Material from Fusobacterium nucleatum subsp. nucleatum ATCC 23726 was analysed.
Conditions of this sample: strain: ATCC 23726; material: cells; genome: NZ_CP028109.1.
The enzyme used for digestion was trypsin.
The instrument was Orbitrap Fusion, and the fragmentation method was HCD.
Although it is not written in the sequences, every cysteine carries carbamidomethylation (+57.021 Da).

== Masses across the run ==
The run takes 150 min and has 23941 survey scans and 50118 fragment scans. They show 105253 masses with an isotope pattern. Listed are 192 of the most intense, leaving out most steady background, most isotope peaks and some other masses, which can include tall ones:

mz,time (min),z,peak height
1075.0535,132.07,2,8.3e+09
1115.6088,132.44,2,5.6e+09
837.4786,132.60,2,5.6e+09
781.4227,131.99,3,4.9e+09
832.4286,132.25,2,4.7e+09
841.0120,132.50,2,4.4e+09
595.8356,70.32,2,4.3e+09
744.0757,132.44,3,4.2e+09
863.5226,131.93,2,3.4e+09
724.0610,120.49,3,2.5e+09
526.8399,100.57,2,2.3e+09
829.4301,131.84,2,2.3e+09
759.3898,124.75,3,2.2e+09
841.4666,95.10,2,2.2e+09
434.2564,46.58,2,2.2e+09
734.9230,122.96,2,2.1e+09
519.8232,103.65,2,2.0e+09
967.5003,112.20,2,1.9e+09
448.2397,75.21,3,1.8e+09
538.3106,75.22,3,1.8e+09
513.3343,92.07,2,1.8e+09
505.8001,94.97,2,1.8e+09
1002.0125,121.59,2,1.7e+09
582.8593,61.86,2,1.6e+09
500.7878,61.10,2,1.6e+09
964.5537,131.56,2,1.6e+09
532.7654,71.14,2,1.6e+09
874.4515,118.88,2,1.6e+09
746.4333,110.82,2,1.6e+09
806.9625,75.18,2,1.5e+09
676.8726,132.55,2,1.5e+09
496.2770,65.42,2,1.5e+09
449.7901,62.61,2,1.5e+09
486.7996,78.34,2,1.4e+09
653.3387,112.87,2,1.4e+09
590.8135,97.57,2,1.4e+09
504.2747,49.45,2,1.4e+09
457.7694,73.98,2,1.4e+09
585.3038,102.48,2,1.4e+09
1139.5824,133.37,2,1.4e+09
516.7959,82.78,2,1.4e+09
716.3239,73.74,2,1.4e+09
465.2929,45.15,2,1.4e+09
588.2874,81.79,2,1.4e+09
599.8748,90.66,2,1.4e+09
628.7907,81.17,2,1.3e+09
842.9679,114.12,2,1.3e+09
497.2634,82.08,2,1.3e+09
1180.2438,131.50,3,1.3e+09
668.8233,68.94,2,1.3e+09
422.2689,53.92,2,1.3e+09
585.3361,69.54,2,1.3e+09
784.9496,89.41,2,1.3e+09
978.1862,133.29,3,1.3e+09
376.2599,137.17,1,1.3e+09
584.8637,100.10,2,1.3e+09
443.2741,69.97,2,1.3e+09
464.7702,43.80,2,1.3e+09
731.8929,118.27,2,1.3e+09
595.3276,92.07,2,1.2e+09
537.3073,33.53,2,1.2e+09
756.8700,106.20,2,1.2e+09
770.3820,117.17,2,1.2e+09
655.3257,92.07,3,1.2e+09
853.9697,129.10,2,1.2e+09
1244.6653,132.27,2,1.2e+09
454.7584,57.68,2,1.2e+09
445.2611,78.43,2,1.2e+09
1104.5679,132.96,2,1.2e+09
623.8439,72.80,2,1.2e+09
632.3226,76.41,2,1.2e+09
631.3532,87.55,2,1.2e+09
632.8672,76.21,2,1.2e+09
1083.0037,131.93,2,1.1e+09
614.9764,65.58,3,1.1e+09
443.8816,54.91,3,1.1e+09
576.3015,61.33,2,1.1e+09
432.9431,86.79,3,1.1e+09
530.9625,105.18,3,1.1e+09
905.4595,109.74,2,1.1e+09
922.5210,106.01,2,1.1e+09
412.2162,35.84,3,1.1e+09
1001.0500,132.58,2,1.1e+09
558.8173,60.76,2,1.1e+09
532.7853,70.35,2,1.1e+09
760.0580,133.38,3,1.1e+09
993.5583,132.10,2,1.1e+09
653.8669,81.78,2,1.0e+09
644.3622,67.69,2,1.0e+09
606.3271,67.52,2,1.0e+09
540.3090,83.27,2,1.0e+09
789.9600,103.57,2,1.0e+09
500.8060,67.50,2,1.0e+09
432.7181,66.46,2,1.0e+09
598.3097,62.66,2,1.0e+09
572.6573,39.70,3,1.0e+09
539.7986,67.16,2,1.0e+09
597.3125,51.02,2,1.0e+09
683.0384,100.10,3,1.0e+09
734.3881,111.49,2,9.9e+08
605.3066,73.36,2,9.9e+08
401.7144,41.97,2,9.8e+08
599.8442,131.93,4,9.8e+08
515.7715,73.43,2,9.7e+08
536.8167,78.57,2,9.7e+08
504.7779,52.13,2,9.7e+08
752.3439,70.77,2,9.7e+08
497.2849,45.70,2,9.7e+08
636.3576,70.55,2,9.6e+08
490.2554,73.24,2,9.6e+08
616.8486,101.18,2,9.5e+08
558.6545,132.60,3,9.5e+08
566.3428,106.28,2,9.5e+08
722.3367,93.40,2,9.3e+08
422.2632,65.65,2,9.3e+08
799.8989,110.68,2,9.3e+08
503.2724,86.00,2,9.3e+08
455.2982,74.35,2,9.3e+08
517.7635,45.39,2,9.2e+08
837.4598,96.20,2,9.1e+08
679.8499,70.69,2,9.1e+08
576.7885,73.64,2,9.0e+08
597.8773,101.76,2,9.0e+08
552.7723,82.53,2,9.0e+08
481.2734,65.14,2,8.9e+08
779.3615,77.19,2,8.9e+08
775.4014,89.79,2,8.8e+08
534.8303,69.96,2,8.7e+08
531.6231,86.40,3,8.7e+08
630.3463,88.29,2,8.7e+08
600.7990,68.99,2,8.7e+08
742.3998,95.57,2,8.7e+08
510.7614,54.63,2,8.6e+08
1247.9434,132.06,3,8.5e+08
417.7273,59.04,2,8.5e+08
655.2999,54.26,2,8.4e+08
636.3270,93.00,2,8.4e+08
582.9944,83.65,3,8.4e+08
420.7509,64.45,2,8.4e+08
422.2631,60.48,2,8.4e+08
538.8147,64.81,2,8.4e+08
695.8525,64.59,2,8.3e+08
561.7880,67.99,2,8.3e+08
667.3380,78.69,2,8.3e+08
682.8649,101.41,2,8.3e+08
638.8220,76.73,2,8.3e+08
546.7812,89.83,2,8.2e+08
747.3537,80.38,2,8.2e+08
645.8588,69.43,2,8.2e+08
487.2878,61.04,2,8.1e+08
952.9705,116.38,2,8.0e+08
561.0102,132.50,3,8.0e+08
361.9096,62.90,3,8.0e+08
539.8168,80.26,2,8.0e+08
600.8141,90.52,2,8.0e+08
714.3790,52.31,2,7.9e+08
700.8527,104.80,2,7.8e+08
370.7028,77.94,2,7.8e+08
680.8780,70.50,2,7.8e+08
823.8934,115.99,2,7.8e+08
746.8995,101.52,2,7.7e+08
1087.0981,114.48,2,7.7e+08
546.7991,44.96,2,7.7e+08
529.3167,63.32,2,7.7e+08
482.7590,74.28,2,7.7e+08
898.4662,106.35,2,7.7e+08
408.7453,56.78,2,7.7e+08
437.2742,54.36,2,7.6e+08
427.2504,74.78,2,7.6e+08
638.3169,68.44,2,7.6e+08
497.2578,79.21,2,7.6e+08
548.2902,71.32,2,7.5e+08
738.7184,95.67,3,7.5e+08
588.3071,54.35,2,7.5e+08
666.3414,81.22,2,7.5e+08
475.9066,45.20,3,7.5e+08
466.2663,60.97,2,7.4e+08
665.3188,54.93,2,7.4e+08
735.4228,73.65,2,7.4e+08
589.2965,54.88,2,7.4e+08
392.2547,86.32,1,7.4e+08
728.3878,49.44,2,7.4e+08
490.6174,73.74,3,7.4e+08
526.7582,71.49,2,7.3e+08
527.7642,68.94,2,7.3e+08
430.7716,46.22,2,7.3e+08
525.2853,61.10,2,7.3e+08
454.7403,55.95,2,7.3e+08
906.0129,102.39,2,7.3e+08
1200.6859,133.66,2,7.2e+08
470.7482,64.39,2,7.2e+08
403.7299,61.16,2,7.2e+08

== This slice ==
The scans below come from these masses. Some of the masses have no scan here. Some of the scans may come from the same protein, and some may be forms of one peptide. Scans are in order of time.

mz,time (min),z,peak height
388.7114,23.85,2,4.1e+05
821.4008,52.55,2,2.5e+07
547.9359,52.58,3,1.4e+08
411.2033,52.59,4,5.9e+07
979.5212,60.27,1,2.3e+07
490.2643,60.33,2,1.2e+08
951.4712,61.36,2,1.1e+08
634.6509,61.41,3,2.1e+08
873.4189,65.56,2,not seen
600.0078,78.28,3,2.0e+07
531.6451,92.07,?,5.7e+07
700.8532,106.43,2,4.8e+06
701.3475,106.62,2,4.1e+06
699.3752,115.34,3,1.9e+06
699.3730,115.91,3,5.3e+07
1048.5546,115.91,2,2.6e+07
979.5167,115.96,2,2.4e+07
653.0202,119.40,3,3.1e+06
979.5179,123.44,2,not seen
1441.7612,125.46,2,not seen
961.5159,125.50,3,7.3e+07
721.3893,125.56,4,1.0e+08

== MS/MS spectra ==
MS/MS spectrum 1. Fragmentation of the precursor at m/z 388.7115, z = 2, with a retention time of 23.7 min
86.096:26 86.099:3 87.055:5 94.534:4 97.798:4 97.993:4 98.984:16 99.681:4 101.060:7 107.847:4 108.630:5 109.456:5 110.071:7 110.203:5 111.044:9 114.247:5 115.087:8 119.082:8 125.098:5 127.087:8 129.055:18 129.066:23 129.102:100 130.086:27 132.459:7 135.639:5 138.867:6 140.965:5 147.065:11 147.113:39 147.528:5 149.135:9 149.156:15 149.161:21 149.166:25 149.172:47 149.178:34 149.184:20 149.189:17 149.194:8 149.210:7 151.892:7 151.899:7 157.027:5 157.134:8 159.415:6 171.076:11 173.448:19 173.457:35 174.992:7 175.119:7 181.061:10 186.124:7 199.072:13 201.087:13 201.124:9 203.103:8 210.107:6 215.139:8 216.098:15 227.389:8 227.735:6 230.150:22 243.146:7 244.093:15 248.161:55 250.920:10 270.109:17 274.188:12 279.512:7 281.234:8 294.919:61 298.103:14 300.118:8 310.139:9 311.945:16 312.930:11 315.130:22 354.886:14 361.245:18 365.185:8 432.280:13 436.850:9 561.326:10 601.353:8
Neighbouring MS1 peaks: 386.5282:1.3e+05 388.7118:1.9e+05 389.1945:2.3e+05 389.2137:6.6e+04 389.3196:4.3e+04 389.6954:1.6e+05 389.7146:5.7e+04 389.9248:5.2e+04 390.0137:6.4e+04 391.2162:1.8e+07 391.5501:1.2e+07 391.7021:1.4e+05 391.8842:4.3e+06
Peak labels:
- y1+ +K, 147.113
- y2+ +T, 248.161
- y3+ +L, 361.245
- y4+ +A, 432.280
- y5+ +E, 561.326
- b2+ +TN, 216.098
- y1-H2O+, 129.102
- y1-NH3+, 130.086
- y2-H2O+, 230.150
- b2-NH3+, 199.072
- internal NEA, 315.130
- imm L/I, 86.096
- imm N, 87.055
Proposed peptide: TNEALTK
Est. probability: 98%

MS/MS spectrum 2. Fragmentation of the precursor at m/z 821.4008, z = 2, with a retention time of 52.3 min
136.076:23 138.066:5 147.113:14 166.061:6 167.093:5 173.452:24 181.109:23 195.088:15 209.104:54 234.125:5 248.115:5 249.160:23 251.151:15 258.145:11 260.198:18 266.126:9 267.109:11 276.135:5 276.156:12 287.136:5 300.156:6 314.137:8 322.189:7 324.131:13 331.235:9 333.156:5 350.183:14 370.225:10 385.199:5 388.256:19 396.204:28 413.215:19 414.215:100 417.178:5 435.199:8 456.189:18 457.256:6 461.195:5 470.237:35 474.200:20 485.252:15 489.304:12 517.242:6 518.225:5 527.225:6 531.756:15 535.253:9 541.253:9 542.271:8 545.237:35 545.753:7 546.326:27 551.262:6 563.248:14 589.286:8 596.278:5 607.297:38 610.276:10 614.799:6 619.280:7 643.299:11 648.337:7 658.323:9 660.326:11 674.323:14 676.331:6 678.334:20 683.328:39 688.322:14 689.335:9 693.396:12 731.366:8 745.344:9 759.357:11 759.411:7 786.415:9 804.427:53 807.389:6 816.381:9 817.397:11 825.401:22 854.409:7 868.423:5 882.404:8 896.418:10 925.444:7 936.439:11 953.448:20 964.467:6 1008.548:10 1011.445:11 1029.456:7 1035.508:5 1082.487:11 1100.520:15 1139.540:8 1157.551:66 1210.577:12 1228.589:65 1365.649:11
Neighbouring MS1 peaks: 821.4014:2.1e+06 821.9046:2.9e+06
Peak labels:
- y1+ +K, 147.113
- y2+ +E, 276.156
- y3+ +H, 413.215
- y4+ +G, 470.237
- y5+ +H, 607.297
- y6+ +A, 678.334
- y7+ +F, 825.401
- y9+ +FQ, 1100.520
- y10+ +G, 1157.551
- y11+ +A, 1228.589
- y11++, 614.799
- y12+ +H, 1365.649
- y12++, 683.328
- b3+ +YLH, 414.215
- b4+ +A, 485.252
- b5+ +G, 542.271
- b7+ +FQ, 817.397
- b8+ +F, 964.467
- b9+ +A, 1035.508
- y2-H2O+, 258.145
- y5-H2O+, 589.286
- y6-H2O+, 660.326
- y7-H2O+, 807.389
- y8-NH3+, 936.439
- y10-H2O+, 1139.540
- y11-H2O+, 1210.577
- y12-H2O++, 674.323
- b3-H2O+, 396.204
- a2+, 249.160
- a4+, 457.256
- internal HG-CO, 167.093
- internal HA-CO, 181.109
- internal HG, 195.088
- internal HA, 209.104
- internal LH, 251.151
- internal HAG, 266.126
- internal HE, 267.109
- internal FQ, 276.135
- internal LHA, 322.189
- internal GHE, 324.131
- internal GFQ, 333.156
- imm Y, 136.076
Proposed peptide: YLHAGFQFAHGHEK
Est. probability: 99%

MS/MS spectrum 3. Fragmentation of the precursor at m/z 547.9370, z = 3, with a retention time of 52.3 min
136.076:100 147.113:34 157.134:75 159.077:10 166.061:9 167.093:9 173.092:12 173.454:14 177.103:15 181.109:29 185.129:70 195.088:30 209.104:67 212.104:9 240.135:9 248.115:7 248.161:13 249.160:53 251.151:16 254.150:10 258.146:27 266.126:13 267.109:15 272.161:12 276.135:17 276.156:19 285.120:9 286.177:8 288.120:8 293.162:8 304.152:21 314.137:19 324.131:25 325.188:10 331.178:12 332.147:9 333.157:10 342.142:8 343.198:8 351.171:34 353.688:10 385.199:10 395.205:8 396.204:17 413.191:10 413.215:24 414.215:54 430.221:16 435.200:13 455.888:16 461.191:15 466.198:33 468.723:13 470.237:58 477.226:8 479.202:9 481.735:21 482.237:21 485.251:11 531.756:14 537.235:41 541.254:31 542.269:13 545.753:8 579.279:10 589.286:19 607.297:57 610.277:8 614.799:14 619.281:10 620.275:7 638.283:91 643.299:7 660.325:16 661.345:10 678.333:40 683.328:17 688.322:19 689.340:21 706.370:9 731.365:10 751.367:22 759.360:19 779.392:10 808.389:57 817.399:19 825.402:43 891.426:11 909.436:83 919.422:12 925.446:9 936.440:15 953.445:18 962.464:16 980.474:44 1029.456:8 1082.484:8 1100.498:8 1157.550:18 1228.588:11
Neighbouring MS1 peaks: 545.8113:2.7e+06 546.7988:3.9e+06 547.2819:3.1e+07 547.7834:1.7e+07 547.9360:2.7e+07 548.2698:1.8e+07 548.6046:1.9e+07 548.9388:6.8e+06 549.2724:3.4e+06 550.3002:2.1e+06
The same neutral mass as scan 2, at another charge and at about the same time. The peaks in common include that scan's y4+, y5+, y6+, y7+, y10+, y11+, y11++ and y12++.
Peak labels:
- y1+ +K, 147.113
- y2+ +E, 276.156
- y3+ +H, 413.215
- y4+ +G, 470.237
- y5+ +H, 607.297
- y5++, 304.152
- y6+ +A, 678.333
- y7+ +F, 825.402
- y10+ +GFQ, 1157.550
- y10++, 579.279
- y11+ +A, 1228.588
- y11++, 614.799
- y12++ +H, 683.328
- y12+++, 455.888
- b3+ +YLH, 414.215
- b4+ +A, 485.251
- b5+ +G, 542.269
- b6+ +F, 689.340
- b7+ +Q, 817.399
- y2-H2O+, 258.146
- y3-H2O+, 395.205
- y5-H2O+, 589.286
- y6-H2O+, 660.325
- y8-NH3+, 936.440
- y8-NH3++, 468.723
- b3-H2O+, 396.204
- a2+, 249.160
- a6+, 661.345
- internal HAG, 266.126
- internal AGF, 276.135
- internal GHE, 324.131
- internal HGH, 332.147
- internal GFQ, 333.157
- internal HAGF, 413.191
- internal HGHE, 461.191
- imm Y, 136.076
Proposed peptide: YLHAGFQFAHGHEK
Est. probability: 99%

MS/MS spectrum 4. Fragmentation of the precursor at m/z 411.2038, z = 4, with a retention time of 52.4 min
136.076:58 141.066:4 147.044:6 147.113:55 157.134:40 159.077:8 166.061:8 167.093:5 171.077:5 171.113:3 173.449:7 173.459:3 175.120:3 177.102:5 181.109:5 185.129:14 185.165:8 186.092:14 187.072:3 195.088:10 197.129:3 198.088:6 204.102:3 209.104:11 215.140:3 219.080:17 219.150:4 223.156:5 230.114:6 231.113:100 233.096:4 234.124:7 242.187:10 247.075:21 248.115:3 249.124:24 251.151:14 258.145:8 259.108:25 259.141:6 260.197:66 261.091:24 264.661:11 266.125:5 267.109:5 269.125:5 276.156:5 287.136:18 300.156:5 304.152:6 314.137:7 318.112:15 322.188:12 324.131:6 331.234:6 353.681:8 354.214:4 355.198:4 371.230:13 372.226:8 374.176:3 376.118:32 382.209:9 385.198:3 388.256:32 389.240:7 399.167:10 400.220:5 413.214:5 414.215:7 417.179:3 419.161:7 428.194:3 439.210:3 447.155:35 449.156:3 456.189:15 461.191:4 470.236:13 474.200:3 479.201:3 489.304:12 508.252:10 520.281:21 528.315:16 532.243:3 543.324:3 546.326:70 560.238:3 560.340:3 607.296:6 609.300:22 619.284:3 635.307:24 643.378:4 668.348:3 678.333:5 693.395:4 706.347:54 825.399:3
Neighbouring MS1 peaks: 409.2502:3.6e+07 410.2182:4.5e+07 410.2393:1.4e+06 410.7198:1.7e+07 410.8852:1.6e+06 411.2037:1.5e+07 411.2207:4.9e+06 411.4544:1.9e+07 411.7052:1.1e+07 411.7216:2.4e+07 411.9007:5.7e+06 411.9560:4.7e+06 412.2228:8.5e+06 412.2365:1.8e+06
The same neutral mass as scan 2, at another charge and at about the same time. Recurring here: scan 2's b3+, y1+, y2+, y3+, y4+, y5+, y6+ and y7+.
Peak labels:
- y1+ +K, 147.113
- y2+ +E, 276.156
- y3+ +H, 413.214
- y4+ +G, 470.236
- y5+ +H, 607.296
- y5++, 304.152
- y6+ +A, 678.333
- y7+ +F, 825.399
- b3+ +YLH, 414.215
- y2-H2O+, 258.145
- b2-H2O+, 259.141
- b4-H2O++, 234.124
- imm Y, 136.076
Proposed peptide: YLHAGFQFAHGHEK
Est. probability: 90%
Another precursor seems to contribute: IADMEIK (2+, m/z 410.22): b2+ 185.129, y2+ 260.197, b3+ 300.156, y3+ 389.240, y4+ 520.281, b5+ 560.238, y5+ 635.307, y6+ 706.347

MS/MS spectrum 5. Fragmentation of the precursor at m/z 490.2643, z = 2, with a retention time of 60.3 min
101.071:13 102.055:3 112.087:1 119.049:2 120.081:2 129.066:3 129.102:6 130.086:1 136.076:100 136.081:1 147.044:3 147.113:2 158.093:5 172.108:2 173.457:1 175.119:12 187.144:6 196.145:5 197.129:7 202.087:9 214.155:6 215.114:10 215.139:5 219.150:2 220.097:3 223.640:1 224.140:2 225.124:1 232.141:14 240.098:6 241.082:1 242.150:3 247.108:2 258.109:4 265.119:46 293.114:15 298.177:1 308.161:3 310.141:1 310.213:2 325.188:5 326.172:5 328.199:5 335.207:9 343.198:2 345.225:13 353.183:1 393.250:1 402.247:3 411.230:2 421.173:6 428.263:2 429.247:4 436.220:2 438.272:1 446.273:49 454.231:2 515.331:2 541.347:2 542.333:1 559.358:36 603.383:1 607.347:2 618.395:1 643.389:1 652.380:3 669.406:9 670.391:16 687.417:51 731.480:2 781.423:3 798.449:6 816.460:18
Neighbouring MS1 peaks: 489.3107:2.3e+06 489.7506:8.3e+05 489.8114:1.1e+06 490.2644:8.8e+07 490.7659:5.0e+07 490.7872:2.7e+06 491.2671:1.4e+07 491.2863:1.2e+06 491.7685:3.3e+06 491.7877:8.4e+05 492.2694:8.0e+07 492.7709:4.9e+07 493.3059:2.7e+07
Peak labels:
- y1+ +R, 175.119
- y2+ +G, 232.141
- y3+ +L, 345.225
- y4+ +T, 446.273
- y4++, 223.640
- y5+ +I, 559.358
- y6+ +Q, 687.417
- y7+ +E, 816.460
- b2+ +YE, 293.114
- b3+ +Q, 421.173
- y1-NH3+, 158.093
- y2-NH3+, 215.114
- y3-NH3+, 328.199
- y4-H2O+, 428.263
- y4-NH3+, 429.247
- y5-H2O+, 541.347
- y5-NH3+, 542.333
- y6-H2O+, 669.406
- y6-NH3+, 670.391
- y6-H2O++, 335.207
- y7-H2O+, 798.449
- a2+, 265.119
- internal IT-CO, 187.144
- internal IT-H2O, 197.129
- internal QI-CO, 214.155
- internal IT, 215.139
- internal EQ-H2O, 240.098
- internal QI, 242.150
- internal EQ, 258.109
- internal QIT-H2O, 325.188
- internal QIT, 343.198
- imm Q, 101.071
- imm E, 102.055
- imm R-NH3, 112.087
- imm Y, 136.076
Proposed peptide: YEQITLGR
Est. probability: 99%

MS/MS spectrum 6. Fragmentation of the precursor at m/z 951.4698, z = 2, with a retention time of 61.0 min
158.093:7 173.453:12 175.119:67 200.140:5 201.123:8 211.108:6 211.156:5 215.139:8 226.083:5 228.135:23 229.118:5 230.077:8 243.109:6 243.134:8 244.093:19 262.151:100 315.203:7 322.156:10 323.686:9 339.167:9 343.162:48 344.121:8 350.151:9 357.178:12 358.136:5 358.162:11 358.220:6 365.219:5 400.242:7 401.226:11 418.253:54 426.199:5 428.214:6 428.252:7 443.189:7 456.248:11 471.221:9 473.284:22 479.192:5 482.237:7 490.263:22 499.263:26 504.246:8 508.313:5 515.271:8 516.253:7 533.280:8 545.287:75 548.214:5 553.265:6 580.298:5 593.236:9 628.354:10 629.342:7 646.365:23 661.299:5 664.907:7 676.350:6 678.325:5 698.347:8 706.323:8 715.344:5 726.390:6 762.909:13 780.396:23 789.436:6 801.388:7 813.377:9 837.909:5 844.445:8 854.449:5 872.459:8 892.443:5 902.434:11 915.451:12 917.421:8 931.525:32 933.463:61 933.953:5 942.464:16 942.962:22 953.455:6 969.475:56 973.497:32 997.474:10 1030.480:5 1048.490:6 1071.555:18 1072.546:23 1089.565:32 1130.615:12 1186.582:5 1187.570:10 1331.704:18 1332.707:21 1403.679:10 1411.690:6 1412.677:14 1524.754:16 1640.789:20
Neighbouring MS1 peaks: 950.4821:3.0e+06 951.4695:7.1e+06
Peak labels:
- y1+ +R, 175.119
- y3+ +SR, 418.253
- y4+ +D, 533.280
- y5+ +I, 646.365
- y10+, 1089.565
- y10++, 545.287
- y14++, 780.396
- y15++ +D, 837.909
- b2+ +VQ, 228.135
- b3+ +D, 343.162
- b4+ +L, 456.248
- b6+ +NQ, 698.347
- b7+ +N(deam), 813.377
- y1-NH3+, 158.093
- y3-H2O+, 400.242
- y3-NH3+, 401.226
- y4-H2O+, 515.271
- y4-NH3+, 516.253
- y5-H2O+, 628.354
- y5-NH3+, 629.342
- y7-NH3+, 801.388
- y8-NH3+, 902.434
- y10-H2O+, 1071.555
- y10-NH3+, 1072.546
- y11-H2O+, 1186.582
- y11-NH3+, 1187.570
- y13-NH3++, 715.344
- b2-NH3+, 211.108
- b5-NH3+, 553.265
- a2+, 200.140
- a4+, 428.252
- prec-H2O++, 942.464
- prec-NH3++, 942.962
- internal DL-CO, 201.123
- internal LT, 215.139
- internal DL, 229.118
- internal NQ, 243.109
- internal QD, 244.093
- internal QDL, 357.178
- internal NQN(deam), 358.136
- internal QDLN, 471.221
Proposed peptide: VQDLNQN(deam)GLTGDIDSRR
Est. probability: 99%

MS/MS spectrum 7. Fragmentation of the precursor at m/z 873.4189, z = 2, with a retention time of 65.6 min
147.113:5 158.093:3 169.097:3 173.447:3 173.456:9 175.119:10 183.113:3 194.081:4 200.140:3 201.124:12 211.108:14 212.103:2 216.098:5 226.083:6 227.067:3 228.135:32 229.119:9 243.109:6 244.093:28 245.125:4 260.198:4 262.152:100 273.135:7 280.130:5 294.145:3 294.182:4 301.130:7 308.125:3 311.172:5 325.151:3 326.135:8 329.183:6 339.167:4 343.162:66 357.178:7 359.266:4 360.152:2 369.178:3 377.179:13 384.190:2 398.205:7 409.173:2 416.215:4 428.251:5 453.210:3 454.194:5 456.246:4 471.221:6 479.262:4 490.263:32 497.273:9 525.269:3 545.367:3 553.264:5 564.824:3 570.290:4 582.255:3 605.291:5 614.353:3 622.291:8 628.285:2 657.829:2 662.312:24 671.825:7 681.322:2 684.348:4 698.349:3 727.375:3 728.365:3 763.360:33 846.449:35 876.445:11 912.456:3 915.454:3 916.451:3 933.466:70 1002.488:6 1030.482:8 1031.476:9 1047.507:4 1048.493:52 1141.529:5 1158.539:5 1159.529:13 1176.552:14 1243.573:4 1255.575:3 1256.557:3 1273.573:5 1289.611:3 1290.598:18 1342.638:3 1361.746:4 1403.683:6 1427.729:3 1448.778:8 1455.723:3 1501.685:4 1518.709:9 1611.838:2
Against scan 6, the neutral mass is about 156.10 Da lighter. Recurring here: scan 6's b2+, b3+, b4+, b6+ and y1+. Moved by the same mass: that scan's y3+ to 262.152 (y2+ here), y4+ to 377.179 (y3+ here), y5+ to 490.263 (y4+ here), y10+ to 933.466 (y9+ here).
Peak labels:
- y1+ +R, 175.119
- y2+ +S, 262.152
- y3+ +D, 377.179
- y4+ +I, 490.263
- y5+ +D, 605.291
- y6+ +G, 662.312
- y7+ +T, 763.360
- y8+ +L, 876.445
- y9+ +G, 933.466
- y10+ +N(deam), 1048.493
- y11+ +Q, 1176.552
- y12+ +N, 1290.598
- y13+ +L, 1403.683
- y14+ +D, 1518.709
- b2+ +VQ, 228.135
- b3+ +D, 343.162
- b4+ +L, 456.246
- b5+ +N, 570.290
- b6+ +Q, 698.349
- y1-NH3+, 158.093
- y2-NH3+, 245.125
- y3-NH3+, 360.152
- y9-H2O+, 915.454
- y10-H2O+, 1030.482
- y11-H2O+, 1158.539
- y11-NH3+, 1159.529
- y12-NH3+, 1273.573
- y14-NH3+, 1501.685
- b2-NH3+, 211.108
- b3-H2O+, 325.151
- b3-NH3+, 326.135
- b5-NH3+, 553.264
- b6-NH3+, 681.322
- a2+, 200.140
- a4+, 428.251
- internal DL-CO, 201.124
- internal QD-CO, 216.098
- internal DL, 229.119
- internal NQ, 243.109
- internal QD, 244.093
- internal GLTG, 329.183
- internal QDL, 357.178
- internal QDLN, 471.221
- y9-H2O+ isotope, 916.451
- y10-H2O+ isotope, 1031.476
Proposed peptide: VQDLNQN(deam)GLTGDIDSR
Est. probability: 99%

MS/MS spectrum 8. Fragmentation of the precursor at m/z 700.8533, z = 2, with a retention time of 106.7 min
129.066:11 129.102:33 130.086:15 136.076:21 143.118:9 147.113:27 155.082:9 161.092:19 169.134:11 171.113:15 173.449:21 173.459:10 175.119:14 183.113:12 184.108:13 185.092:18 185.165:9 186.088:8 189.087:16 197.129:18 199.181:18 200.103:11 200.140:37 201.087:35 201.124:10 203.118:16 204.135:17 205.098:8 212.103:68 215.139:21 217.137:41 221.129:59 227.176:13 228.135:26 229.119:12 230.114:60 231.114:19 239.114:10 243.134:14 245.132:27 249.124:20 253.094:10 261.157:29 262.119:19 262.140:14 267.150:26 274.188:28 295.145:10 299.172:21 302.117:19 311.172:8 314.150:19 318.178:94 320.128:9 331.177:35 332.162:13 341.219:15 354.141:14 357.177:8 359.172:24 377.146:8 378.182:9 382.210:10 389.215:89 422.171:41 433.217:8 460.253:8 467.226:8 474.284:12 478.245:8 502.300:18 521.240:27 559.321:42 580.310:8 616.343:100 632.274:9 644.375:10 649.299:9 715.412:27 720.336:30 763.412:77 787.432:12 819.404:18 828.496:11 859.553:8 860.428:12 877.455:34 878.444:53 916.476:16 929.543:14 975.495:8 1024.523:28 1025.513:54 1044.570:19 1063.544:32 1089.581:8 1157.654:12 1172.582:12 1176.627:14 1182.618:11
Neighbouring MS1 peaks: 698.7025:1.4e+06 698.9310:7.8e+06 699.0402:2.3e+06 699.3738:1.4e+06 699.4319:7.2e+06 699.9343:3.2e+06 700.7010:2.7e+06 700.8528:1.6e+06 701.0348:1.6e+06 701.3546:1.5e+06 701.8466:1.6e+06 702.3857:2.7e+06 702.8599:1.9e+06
Peak labels:
- y1+ +K, 147.113
- y2+ +G, 204.135
- y3+ +G, 261.157
- y4+ +G, 318.178
- y5+ +A, 389.215
- y6+ +L, 502.300
- y7+ +G, 559.321
- y8+ +G, 616.343
- y9+ +F, 763.412
- y9++, 382.210
- y10+ +N, 877.455
- y11+ +F, 1024.523
- b2+ +GA, 129.066
- b3+ +T, 230.114
- y1-H2O+, 129.102
- y1-NH3+, 130.086
- y10-NH3+, 860.428
- b3-H2O+, 212.103
- b4-H2O+, 359.172
- internal AGG, 186.088
- internal GGL, 228.135
- internal FGG, 262.119
- internal GGLA, 299.172
Proposed peptide: GATFFNFGGLAGGGK
Est. probability: 99%

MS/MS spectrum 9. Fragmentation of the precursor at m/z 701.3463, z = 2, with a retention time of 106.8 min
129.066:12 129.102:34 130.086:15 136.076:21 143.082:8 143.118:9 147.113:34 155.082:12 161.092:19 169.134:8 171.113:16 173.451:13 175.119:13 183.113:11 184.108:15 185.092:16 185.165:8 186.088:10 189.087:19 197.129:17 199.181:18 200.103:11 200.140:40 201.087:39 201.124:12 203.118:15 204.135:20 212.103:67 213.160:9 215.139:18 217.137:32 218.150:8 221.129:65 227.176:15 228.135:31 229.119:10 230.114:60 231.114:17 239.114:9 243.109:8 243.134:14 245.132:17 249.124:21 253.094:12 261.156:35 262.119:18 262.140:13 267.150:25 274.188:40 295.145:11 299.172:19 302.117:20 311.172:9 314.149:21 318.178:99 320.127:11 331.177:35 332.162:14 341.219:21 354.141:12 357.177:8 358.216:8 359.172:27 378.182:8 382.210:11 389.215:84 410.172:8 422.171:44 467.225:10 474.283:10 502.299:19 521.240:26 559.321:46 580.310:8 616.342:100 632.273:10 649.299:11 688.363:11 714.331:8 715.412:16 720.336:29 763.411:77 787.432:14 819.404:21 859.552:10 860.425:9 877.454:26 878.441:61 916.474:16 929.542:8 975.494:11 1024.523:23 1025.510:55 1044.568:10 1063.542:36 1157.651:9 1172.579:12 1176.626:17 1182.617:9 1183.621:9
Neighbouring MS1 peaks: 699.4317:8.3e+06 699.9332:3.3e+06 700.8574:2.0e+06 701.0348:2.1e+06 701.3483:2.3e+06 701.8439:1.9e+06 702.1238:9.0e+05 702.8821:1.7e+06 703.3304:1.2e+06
Relative to scan 8, this peptide measures about 0.99 Da heavier. Shared peaks include scan 8's y3+, y4+, y5+, y6+, y7+, y8+, y9+ and y9++. Shifted by that mass: scan 8's y10+ to 878.441, y11+ to 1025.510.
Peak labels:
- y1+ +K, 147.113
- y2+ +G, 204.135
- y3+ +G, 261.156
- y4+ +G, 318.178
- y5+ +A, 389.215
- y6+ +L, 502.299
- y7+ +G, 559.321
- y8+ +G, 616.342
- y9+ +F, 763.411
- y9++, 382.210
- y10+ +N(deam), 878.441
- y11+ +F, 1025.510
- y12+ +F, 1172.579
- b2+ +GA, 129.066
- b3+ +T, 230.114
- y1-H2O+, 129.102
- y1-NH3+, 130.086
- b3-H2O+, 212.103
- b4-H2O+, 359.172
- internal AGG, 186.088
- internal GGL, 228.135
- internal AGGG, 243.109
- internal FGG, 262.119
- internal GGLA, 299.172
- internal N(deam)FG, 320.127
- internal FFN(deam), 410.172
Proposed peptide: GATFFN(deam)FGGLAGGGK
Est. probability: 98%

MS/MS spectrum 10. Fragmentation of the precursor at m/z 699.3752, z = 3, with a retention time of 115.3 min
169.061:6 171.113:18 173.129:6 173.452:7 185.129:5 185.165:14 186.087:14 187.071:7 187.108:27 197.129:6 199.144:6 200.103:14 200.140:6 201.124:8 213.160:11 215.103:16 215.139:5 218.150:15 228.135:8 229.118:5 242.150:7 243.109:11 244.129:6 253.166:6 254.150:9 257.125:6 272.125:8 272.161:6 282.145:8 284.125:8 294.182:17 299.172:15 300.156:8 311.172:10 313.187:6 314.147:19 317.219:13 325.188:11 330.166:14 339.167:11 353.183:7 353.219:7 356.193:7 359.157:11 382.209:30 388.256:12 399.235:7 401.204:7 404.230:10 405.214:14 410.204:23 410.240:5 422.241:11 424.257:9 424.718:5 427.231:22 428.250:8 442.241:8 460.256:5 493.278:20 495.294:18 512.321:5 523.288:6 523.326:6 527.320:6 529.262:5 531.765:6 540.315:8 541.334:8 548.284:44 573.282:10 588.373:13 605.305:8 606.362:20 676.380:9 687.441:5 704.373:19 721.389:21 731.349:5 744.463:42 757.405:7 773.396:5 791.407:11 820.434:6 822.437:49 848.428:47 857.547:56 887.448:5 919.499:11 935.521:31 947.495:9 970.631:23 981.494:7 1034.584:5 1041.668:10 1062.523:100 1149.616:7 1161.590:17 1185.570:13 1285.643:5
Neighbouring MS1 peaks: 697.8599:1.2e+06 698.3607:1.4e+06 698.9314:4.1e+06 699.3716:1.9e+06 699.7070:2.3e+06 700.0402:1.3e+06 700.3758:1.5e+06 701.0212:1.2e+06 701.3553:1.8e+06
Peak labels:
- y2+ +FK, 294.182
- y3+ +Q, 422.241
- y4+ +A, 493.278
- y5+ +L, 606.362
- y6+ +D, 721.389
- y7+ +T, 822.437
- y8+ +L, 935.521
- y9+ +V, 1034.584
- y10+ +D, 1149.616
- b4+, 548.284
- b5+ +G, 605.305
- b6+ +V, 704.373
- b7+ +S, 791.407
- b8+ +G, 848.428
- b8++, 424.718
- b9+ +V, 947.495
- b10+ +D, 1062.523
- b10++, 531.765
- b11+ +V, 1161.590
- y3-H2O+, 404.230
- y3-NH3+, 405.214
- b2-NH3+, 253.166
- b7-H2O+, 773.396
- a6+, 676.380
- a8+, 820.434
- a9+, 919.499
- internal GVS, 244.129
- internal DGV, 272.125
- internal DLA, 300.156
- internal LAQ, 313.187
- internal LTD, 330.166
- internal DGVS, 359.157
- internal TDLA, 401.204
- internal LAQF, 460.256
Proposed peptide: LRYDGVSGVDVLTDLAQFK
Est. probability: 99%

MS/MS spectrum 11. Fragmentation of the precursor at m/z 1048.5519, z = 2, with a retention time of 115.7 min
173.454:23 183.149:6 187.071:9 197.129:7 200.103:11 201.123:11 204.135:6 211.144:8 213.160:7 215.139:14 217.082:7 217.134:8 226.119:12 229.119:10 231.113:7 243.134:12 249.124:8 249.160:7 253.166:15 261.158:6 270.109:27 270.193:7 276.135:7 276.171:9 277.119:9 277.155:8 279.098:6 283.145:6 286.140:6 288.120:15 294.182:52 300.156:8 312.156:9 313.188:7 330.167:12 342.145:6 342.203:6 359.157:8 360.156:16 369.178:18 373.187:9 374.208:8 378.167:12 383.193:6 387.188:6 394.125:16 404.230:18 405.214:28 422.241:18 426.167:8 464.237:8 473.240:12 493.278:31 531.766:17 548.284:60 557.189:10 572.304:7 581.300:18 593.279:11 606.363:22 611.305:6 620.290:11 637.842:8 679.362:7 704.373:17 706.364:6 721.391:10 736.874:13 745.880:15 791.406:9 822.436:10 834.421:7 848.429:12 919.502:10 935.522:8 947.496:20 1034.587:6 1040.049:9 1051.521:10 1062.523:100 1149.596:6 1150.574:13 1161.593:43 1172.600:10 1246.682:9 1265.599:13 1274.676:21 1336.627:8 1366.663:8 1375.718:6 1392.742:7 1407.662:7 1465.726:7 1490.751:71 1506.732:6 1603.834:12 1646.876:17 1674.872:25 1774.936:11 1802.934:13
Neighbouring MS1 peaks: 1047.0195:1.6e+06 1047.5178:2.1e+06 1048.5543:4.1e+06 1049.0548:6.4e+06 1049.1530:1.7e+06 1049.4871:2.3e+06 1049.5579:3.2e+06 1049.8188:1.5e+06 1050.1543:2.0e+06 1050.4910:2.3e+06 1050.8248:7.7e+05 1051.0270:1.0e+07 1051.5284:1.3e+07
Same neutral mass as scan 10, at another charge and at about the same time. Recurring here: that scan's y2+, y3+, y4+, y5+, y6+, y7+, y8+ and y9+.
Peak labels:
- y2+ +FK, 294.182
- y3+ +Q, 422.241
- y4+ +A, 493.278
- y5+ +L, 606.363
- y6+ +D, 721.391
- y7+ +T, 822.436
- y8+ +L, 935.522
- y9+ +V, 1034.587
- y13+, 1392.742
- b2+ +LR, 270.193
- b4+ +YD, 548.284
- b6+ +GV, 704.373
- b7+ +S, 791.406
- b8+ +G, 848.429
- b9+ +V, 947.496
- b10+ +D, 1062.523
- b10++, 531.766
- b11+ +V, 1161.593
- b11++, 581.300
- b12+ +L, 1274.676
- b12++, 637.842
- b13+ +T, 1375.718
- b14+ +D, 1490.751
- b14++, 745.880
- b15+ +L, 1603.834
- b16+ +A, 1674.872
- b17+ +Q, 1802.934
- y2-H2O+, 276.171
- y2-NH3+, 277.155
- y3-H2O+, 404.230
- y3-NH3+, 405.214
- b2-NH3+, 253.166
- b13-H2O++, 679.362
- b14-H2O++, 736.874
- a9+, 919.502
- a12+, 1246.682
- a16+, 1646.876
- a17+, 1774.936
- prec-NH3++, 1040.049
- internal LT-H2O, 197.129
- internal AQ, 200.103
- internal DL-CO, 201.123
- internal VL, 213.160
- internal LT, 215.139
- internal TD, 217.082
- internal DL, 229.119
- internal QF, 276.135
- internal YD, 279.098
- internal DLA, 300.156
- internal LTD-H2O, 312.156
- internal LAQ, 313.188
- internal LTD, 330.167
- internal DGVS, 359.157
Proposed peptide: LRYDGVSGVDVLTDLAQFK
Est. probability: 99%

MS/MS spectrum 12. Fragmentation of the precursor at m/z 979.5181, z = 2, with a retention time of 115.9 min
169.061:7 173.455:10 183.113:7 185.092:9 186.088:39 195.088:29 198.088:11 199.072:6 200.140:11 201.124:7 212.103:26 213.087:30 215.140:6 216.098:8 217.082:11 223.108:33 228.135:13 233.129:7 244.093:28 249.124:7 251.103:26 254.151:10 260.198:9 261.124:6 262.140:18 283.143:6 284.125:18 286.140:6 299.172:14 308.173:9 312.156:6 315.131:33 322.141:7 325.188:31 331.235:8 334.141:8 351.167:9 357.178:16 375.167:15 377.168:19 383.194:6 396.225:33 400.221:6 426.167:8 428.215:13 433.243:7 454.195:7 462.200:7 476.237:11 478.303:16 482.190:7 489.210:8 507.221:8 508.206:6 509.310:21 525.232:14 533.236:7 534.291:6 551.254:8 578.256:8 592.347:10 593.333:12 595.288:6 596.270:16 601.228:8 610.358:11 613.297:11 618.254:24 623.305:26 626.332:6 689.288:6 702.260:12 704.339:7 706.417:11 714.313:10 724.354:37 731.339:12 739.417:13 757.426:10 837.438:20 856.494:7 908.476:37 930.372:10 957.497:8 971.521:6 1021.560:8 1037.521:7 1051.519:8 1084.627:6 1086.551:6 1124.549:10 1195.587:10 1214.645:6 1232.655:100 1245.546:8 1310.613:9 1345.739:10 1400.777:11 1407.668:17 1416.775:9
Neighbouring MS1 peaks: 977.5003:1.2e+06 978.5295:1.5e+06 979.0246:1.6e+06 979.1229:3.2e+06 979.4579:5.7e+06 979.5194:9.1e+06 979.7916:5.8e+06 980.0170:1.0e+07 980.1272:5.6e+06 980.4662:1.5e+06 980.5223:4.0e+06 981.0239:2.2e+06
Peak labels:
- y2+ +DK, 262.140
- y3+ +D, 377.168
- y4+ +V, 476.237
- y5+ +F, 623.305
- y6+ +T, 724.354
- y7+ +L, 837.438
- y8+ +A, 908.476
- y9+ +I, 1021.560
- y11+ +PN, 1232.655
- y12+ +I, 1345.739
- y13+ +A, 1416.775
- b2+ +AN, 186.088
- b3+ +L, 299.172
- b6+ +N(deam)QA, 613.297
- y11-H2O+, 1214.645
- b2-NH3+, 169.061
- b5-NH3+, 525.232
- b6-H2O+, 595.288
- b6-NH3+, 596.270
- internal N(deam)QA, 315.131
- internal IPN, 325.188
- internal LN(deam)Q, 357.178
- internal AIPN, 396.225
- internal LN(deam)QA, 428.215
- internal ALTF, 433.243
- internal PNIAL, 509.310
- internal PNIALT, 610.358
Proposed peptide: ANLN(deam)QAIPNIALTFVDDK
Est. probability: 90%
Close rivals: ANLNQ(deam)AIPNIALTFVDDK (5%)
Too few site-determining ions to place the modification firmly.

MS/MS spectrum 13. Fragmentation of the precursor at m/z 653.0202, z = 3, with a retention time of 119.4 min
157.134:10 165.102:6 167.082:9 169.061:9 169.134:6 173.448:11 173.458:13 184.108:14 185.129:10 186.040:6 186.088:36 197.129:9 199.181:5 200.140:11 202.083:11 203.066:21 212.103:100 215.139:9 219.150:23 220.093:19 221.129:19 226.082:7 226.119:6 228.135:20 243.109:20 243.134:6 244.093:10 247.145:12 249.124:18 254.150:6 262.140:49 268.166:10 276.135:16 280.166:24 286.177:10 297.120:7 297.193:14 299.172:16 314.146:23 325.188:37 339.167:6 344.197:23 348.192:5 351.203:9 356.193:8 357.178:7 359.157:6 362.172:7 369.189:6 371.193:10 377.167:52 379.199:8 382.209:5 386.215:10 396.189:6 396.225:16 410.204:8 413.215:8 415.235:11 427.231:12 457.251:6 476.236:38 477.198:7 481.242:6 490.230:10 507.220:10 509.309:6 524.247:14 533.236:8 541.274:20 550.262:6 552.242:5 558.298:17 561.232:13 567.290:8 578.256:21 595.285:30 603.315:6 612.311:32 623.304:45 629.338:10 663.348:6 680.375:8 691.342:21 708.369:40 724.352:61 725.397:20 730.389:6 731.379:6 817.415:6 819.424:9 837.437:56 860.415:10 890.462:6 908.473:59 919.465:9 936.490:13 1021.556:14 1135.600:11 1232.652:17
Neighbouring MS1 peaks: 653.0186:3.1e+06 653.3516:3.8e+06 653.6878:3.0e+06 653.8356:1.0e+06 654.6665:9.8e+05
Compared with scan 12, this peptide measures about 0.98 Da lighter. The peaks in common include scan 12's y3+, y4+, y5+, y6+, y7+, y8+, y9+ and y11+. Moved by the same mass: that scan's b6+ to 612.311.
Peak labels:
- y2+ +DK, 262.140
- y3+ +D, 377.167
- y4+ +V, 476.236
- y5+ +F, 623.304
- y6+ +T, 724.352
- y7+ +L, 837.437
- y8+ +A, 908.473
- y9+ +I, 1021.556
- y10+ +N, 1135.600
- y11+ +P, 1232.652
- b2+ +AN, 186.088
- b3+ +L, 299.172
- b4+ +N, 413.215
- b5+ +Q, 541.274
- b6+ +A, 612.311
- b7+ +I, 725.397
- b9+ +PN, 936.490
- y3-H2O+, 359.157
- y7-H2O+, 819.424
- y8-H2O+, 890.462
- b2-NH3+, 169.061
- b4-NH3+, 396.189
- b5-NH3+, 524.247
- b6-NH3+, 595.285
- b7-NH3+, 708.369
- b9-NH3+, 919.465
- internal AI-CO, 157.134
- internal PN-CO, 184.108
- internal AI, 185.129
- internal LT-H2O, 197.129
- internal NL-CO, 200.140
- internal PN, 212.103
- internal LT, 215.139
- internal FV-CO, 219.150
- internal TF-CO, 221.129
- internal NL, 228.135
- internal NQ, 243.109
- internal FV, 247.145
- internal TF, 249.124
- internal ALT-H2O, 268.166
- internal ALT, 286.177
- internal NQA, 314.146
- internal IPN, 325.188
- internal TFV, 348.192
- internal LNQ, 356.193
- internal FVD, 362.172
- internal AIPN, 396.225
- internal LNQA, 427.231
- internal FVDD, 477.198
- internal PNIAL, 509.309
Proposed peptide: ANLNQAIPNIALTFVDDK
Est. probability: 99%
Another precursor seems to contribute: FQLPVFLYESTATAPNR (3+, m/z 652.01): b2+ 276.135, y3+ 386.215, y4+ 457.251, y5+ 558.298, y6+ 629.338, y7+ 730.389, y8+ 817.415

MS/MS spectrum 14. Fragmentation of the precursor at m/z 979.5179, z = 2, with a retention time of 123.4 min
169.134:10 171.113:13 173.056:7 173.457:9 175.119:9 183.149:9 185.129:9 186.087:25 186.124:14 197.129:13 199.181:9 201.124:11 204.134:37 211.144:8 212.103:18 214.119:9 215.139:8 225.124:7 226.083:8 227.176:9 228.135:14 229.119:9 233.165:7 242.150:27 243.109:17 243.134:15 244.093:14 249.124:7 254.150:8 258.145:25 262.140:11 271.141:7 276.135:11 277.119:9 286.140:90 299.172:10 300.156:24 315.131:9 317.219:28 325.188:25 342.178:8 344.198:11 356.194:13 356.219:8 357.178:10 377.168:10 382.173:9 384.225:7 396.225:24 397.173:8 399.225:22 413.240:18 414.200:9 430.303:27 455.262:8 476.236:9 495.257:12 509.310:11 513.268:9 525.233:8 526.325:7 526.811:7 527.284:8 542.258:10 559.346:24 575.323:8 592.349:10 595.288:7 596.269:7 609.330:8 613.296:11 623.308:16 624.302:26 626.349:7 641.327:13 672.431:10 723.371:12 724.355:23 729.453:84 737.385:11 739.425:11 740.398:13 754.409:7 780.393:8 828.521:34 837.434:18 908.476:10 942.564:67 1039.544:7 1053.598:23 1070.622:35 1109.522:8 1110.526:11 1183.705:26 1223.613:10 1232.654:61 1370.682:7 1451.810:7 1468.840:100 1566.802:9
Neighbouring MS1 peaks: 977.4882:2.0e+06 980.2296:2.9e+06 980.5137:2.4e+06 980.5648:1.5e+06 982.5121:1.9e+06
The same precursor as scan 12, but 8 min later. The peaks in common include that scan's y2+, y3+, y4+, y5+, y6+, y7+, y8+ and y11+.
Peak labels:
- y2+ +DK, 262.140
- y3+ +D, 377.168
- y4+ +V, 476.236
- y5+ +F, 623.308
- y6+ +T, 724.355
- y7+ +L, 837.434
- y8+ +A, 908.476
- y11+ +PNI, 1232.654
- b2+ +AN, 186.087
- b3+ +L, 299.172
- b4+ +N(deam), 414.200
- b5+ +Q, 542.258
- b6+ +A, 613.296
- b4-NH3+, 397.173
- b5-NH3+, 525.233
- b6-H2O+, 595.288
- b6-NH3+, 596.269
Proposed peptide: ANLN(deam)QAIPNIALTFVDDK
Est. probability: 60%
Close rivals: AN(deam)LNQAIPNIALTFVDDK (30%)
Too few site-determining ions to place the modification firmly.

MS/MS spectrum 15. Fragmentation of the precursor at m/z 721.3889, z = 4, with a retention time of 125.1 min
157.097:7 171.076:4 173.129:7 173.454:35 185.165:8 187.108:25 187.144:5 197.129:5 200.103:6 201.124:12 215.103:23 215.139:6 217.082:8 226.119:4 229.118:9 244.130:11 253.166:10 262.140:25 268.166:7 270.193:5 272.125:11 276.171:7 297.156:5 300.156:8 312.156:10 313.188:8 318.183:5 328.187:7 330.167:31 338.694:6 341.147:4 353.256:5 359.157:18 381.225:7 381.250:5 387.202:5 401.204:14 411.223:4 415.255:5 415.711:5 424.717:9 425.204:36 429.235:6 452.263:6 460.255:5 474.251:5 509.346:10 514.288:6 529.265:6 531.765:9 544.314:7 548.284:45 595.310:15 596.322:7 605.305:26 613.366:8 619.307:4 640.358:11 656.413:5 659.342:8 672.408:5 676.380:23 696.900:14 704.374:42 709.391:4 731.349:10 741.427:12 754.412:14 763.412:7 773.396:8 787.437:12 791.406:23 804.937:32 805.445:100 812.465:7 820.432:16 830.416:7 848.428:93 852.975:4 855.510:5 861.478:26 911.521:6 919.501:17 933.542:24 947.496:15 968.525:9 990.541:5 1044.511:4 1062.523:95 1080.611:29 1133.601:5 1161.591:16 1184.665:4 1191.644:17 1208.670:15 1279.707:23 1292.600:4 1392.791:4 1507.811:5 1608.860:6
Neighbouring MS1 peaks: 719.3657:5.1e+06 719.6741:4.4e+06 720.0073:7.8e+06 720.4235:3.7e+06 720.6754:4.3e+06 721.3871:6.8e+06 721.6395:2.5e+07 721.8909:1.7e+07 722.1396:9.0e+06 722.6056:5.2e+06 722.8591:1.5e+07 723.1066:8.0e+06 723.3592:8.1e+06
Against scan 10, this peptide measures about 786.42 Da heavier. The peaks in common include scan 10's b6+, b7+, b8+, b8++, b9+, b10+, b10++ and b11+. Shifted by that mass: that scan's y2+ to 1080.611 (y9+ here), y3+ to 1208.670 (y10+ here), y4+ to 1279.707 (y11+ here), y5+ to 1392.791 (y12+ here), y6+ to 1507.811 (y13+ here).
Peak labels:
- y2+ +DK, 262.140
- y3+ +Y, 425.204
- y5+ +GI, 595.310
- y7+ +PL, 805.445
- y8+ +K, 933.542
- y9+ +F, 1080.611
- y10+ +Q, 1208.670
- y11+ +A, 1279.707
- y11++, 640.358
- y12+ +L, 1392.791
- y12++, 696.900
- y13+ +D, 1507.811
- y13++, 754.412
- y14+ +T, 1608.860
- y14++, 804.937
- y15++ +L, 861.478
- y17++ +DV, 968.525
- b2+ +LR, 270.193
- b4+ +YD, 548.284
- b5+ +G, 605.305
- b6+ +V, 704.374
- b7+ +S, 791.406
- b8+ +G, 848.428
- b8++, 424.717
- b9+ +V, 947.496
- b9++, 474.251
- b10+ +D, 1062.523
- b10++, 531.765
- b11+ +V, 1161.591
- b21+++, 763.412
- y2-H2O+, 244.130
- y7-H2O+, 787.437
- y10-NH3+, 1191.644
- y10-NH3++, 596.322
- b2-NH3+, 253.166
- b7-H2O+, 773.396
- b7-H2O++, 387.202
- b8-H2O+, 830.416
- b8-H2O++, 415.711
- b10-H2O+, 1044.511
- a6+, 676.380
- a8+, 820.432
- a9+, 919.501
- a11+, 1133.601
- internal GV, 157.097
- internal VS, 187.108
- internal LT-CO, 187.144
- internal LT-H2O, 197.129
- internal AQ, 200.103
- internal DL-CO, 201.124
- internal VD, 215.103
- internal LT, 215.139
- internal TD, 217.082
- internal DL, 229.118
- internal PLG, 268.166
- internal DGV, 272.125
- internal FK, 276.171
- internal DLA, 300.156
- internal LTD-H2O, 312.156
- internal LAQ, 313.188
- internal DVL, 328.187
- internal LTD, 330.167
- internal DGVS, 359.157
- internal PLGI, 381.250
- internal TDLA, 401.204
- internal DVLT, 429.235
- internal LAQF, 460.255
- internal PLGIY, 544.314
- internal PLGIYD, 659.342
Proposed peptide: LRYDGVSGVDVLTDLAQFKPLGIYDK
Est. probability: 99%

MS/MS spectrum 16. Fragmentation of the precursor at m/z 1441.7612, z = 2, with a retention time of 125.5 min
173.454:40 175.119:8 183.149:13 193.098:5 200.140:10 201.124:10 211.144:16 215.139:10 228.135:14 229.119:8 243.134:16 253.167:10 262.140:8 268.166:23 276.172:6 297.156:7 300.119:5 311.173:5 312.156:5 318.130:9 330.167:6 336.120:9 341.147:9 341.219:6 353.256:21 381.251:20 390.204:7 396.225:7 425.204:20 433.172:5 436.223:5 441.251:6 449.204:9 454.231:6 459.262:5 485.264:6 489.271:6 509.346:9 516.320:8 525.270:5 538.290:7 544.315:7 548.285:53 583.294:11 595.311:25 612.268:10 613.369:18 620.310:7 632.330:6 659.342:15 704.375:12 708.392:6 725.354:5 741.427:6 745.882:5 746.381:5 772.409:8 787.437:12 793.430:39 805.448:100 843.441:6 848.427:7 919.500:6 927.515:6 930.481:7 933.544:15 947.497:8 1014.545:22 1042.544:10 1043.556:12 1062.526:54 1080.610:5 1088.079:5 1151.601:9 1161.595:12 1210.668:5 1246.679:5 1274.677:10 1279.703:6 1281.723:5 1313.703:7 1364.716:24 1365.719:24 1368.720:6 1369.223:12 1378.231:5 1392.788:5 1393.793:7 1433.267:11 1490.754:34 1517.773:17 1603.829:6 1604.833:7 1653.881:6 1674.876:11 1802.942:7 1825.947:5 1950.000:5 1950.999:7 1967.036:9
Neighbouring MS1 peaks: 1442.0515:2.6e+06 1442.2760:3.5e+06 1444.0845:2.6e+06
The same neutral mass as scan 15, at another charge and at about the same time. Shared peaks include that scan's y2+, y3+, y5+, y7+, y8+, y9+, y11+ and y12+.
Peak labels:
- y2+ +DK, 262.140
- y3+ +Y, 425.204
- y4+ +I, 538.290
- y5+ +G, 595.311
- y6+ +L, 708.392
- y7+ +P, 805.448
- y8+ +K, 933.544
- y9+ +F, 1080.610
- y11+ +AQ, 1279.703
- y12+ +L, 1392.788
- b4+, 548.285
- b6+ +GV, 704.375
- b8+ +SG, 848.427
- b9+ +V, 947.497
- b10+ +D, 1062.526
- b11+ +V, 1161.595
- b12+ +L, 1274.677
- b14+ +TD, 1490.754
- b14++, 745.882
- b15+ +L, 1603.829
- b16+ +A, 1674.876
- b17+ +Q, 1802.942
- b18+ +F, 1950.000
- b20++ +KP, 1088.079
- b25++, 1368.720
- y7-H2O+, 787.437
- b2-NH3+, 253.167
- a9+, 919.500
- a12+, 1246.679
- prec-NH3++, 1433.267
- internal PL-CO, 183.149
- internal DL-CO, 201.124
- internal PL, 211.144
- internal LT, 215.139
- internal DL, 229.119
- internal PLG, 268.166
- internal FK, 276.172
- internal LTD-H2O, 312.156
- internal LTD, 330.167
- internal YDG, 336.120
- internal PLGI, 381.251
- internal GIYD, 449.204
- internal PLGIY, 544.315
- internal PLGIYD, 659.342
- b14++ isotope, 746.381
- b25++ isotope, 1369.223
- y12+ isotope, 1393.793
- b15+ isotope, 1604.833
- b18+ isotope, 1950.999
Proposed peptide: LRYDGVSGVDVLTDLAQFKPLGIYDK
Est. probability: 90%

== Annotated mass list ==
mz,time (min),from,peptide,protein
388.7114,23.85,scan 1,TNEALTK,"Outer membrane protein transport protein, Ompp1/FadL/TodX family (D5RA45)"
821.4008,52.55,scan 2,YLHAGFQFAHGHEK,"Outer membrane protein transport protein, Ompp1/FadL/TodX family (D5RA45)"
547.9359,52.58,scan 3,YLHAGFQFAHGHEK,"Outer membrane protein transport protein, Ompp1/FadL/TodX family (D5RA45)"
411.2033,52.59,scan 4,YLHAGFQFAHGHEK,"Outer membrane protein transport protein, Ompp1/FadL/TodX family (D5RA45)"
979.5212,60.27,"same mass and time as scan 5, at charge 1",YEQITLGR,"Outer membrane protein transport protein, Ompp1/FadL/TodX family (D5RA45)"
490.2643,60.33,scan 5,YEQITLGR,"Outer membrane protein transport protein, Ompp1/FadL/TodX family (D5RA45)"
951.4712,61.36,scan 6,VQDLNQN(deam)GLTGDIDSRR,"Outer membrane protein transport protein, Ompp1/FadL/TodX family (D5RA45)"
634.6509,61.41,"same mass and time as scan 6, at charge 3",VQDLNQN(deam)GLTGDIDSRR,"Outer membrane protein transport protein, Ompp1/FadL/TodX family (D5RA45)"
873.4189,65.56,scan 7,VQDLNQN(deam)GLTGDIDSR,"Outer membrane protein transport protein, Ompp1/FadL/TodX family (D5RA45)"
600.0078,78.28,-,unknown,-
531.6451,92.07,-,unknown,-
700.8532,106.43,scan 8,GATFFNFGGLAGGGK,"Outer membrane protein transport protein, Ompp1/FadL/TodX family (D5RA45)"
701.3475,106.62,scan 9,GATFFN(deam)FGGLAGGGK,"Outer membrane protein transport protein, Ompp1/FadL/TodX family (D5RA45)"
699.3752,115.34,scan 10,LRYDGVSGVDVLTDLAQFK,"Outer membrane protein transport protein, Ompp1/FadL/TodX family (D5RA45)"
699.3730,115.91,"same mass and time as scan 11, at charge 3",LRYDGVSGVDVLTDLAQFK,"Outer membrane protein transport protein, Ompp1/FadL/TodX family (D5RA45)"
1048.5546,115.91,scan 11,LRYDGVSGVDVLTDLAQFK,"Outer membrane protein transport protein, Ompp1/FadL/TodX family (D5RA45)"
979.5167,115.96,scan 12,ANLN(deam)QAIPNIALTFVDDK (site uncertain),"Outer membrane protein transport protein, Ompp1/FadL/TodX family (D5RA45)"
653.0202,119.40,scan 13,ANLNQAIPNIALTFVDDK,"Outer membrane protein transport protein, Ompp1/FadL/TodX family (D5RA45)"
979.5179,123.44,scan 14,ANLN(deam)QAIPNIALTFVDDK (site uncertain),"Outer membrane protein transport protein, Ompp1/FadL/TodX family (D5RA45)"
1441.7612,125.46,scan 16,LRYDGVSGVDVLTDLAQFKPLGIYDK,"Outer membrane protein transport protein, Ompp1/FadL/TodX family (D5RA45)"
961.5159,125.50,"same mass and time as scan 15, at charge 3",LRYDGVSGVDVLTDLAQFKPLGIYDK,"Outer membrane protein transport protein, Ompp1/FadL/TodX family (D5RA45)"
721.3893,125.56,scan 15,LRYDGVSGVDVLTDLAQFKPLGIYDK,"Outer membrane protein transport protein, Ompp1/FadL/TodX family (D5RA45)"

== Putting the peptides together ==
- Scans 1, 2, 3, 4, 5, 6, 7, 8, 9, 10, 11, 12, 13, 14, 15 and 16: 9 peptides of Outer membrane protein transport protein, Ompp1/FadL/TodX family (HMPREF0397_0080, D5RA45). These scans cover residues 60-73, 83-141, 151-158, 233-239 and 244-260 of its 483 residues.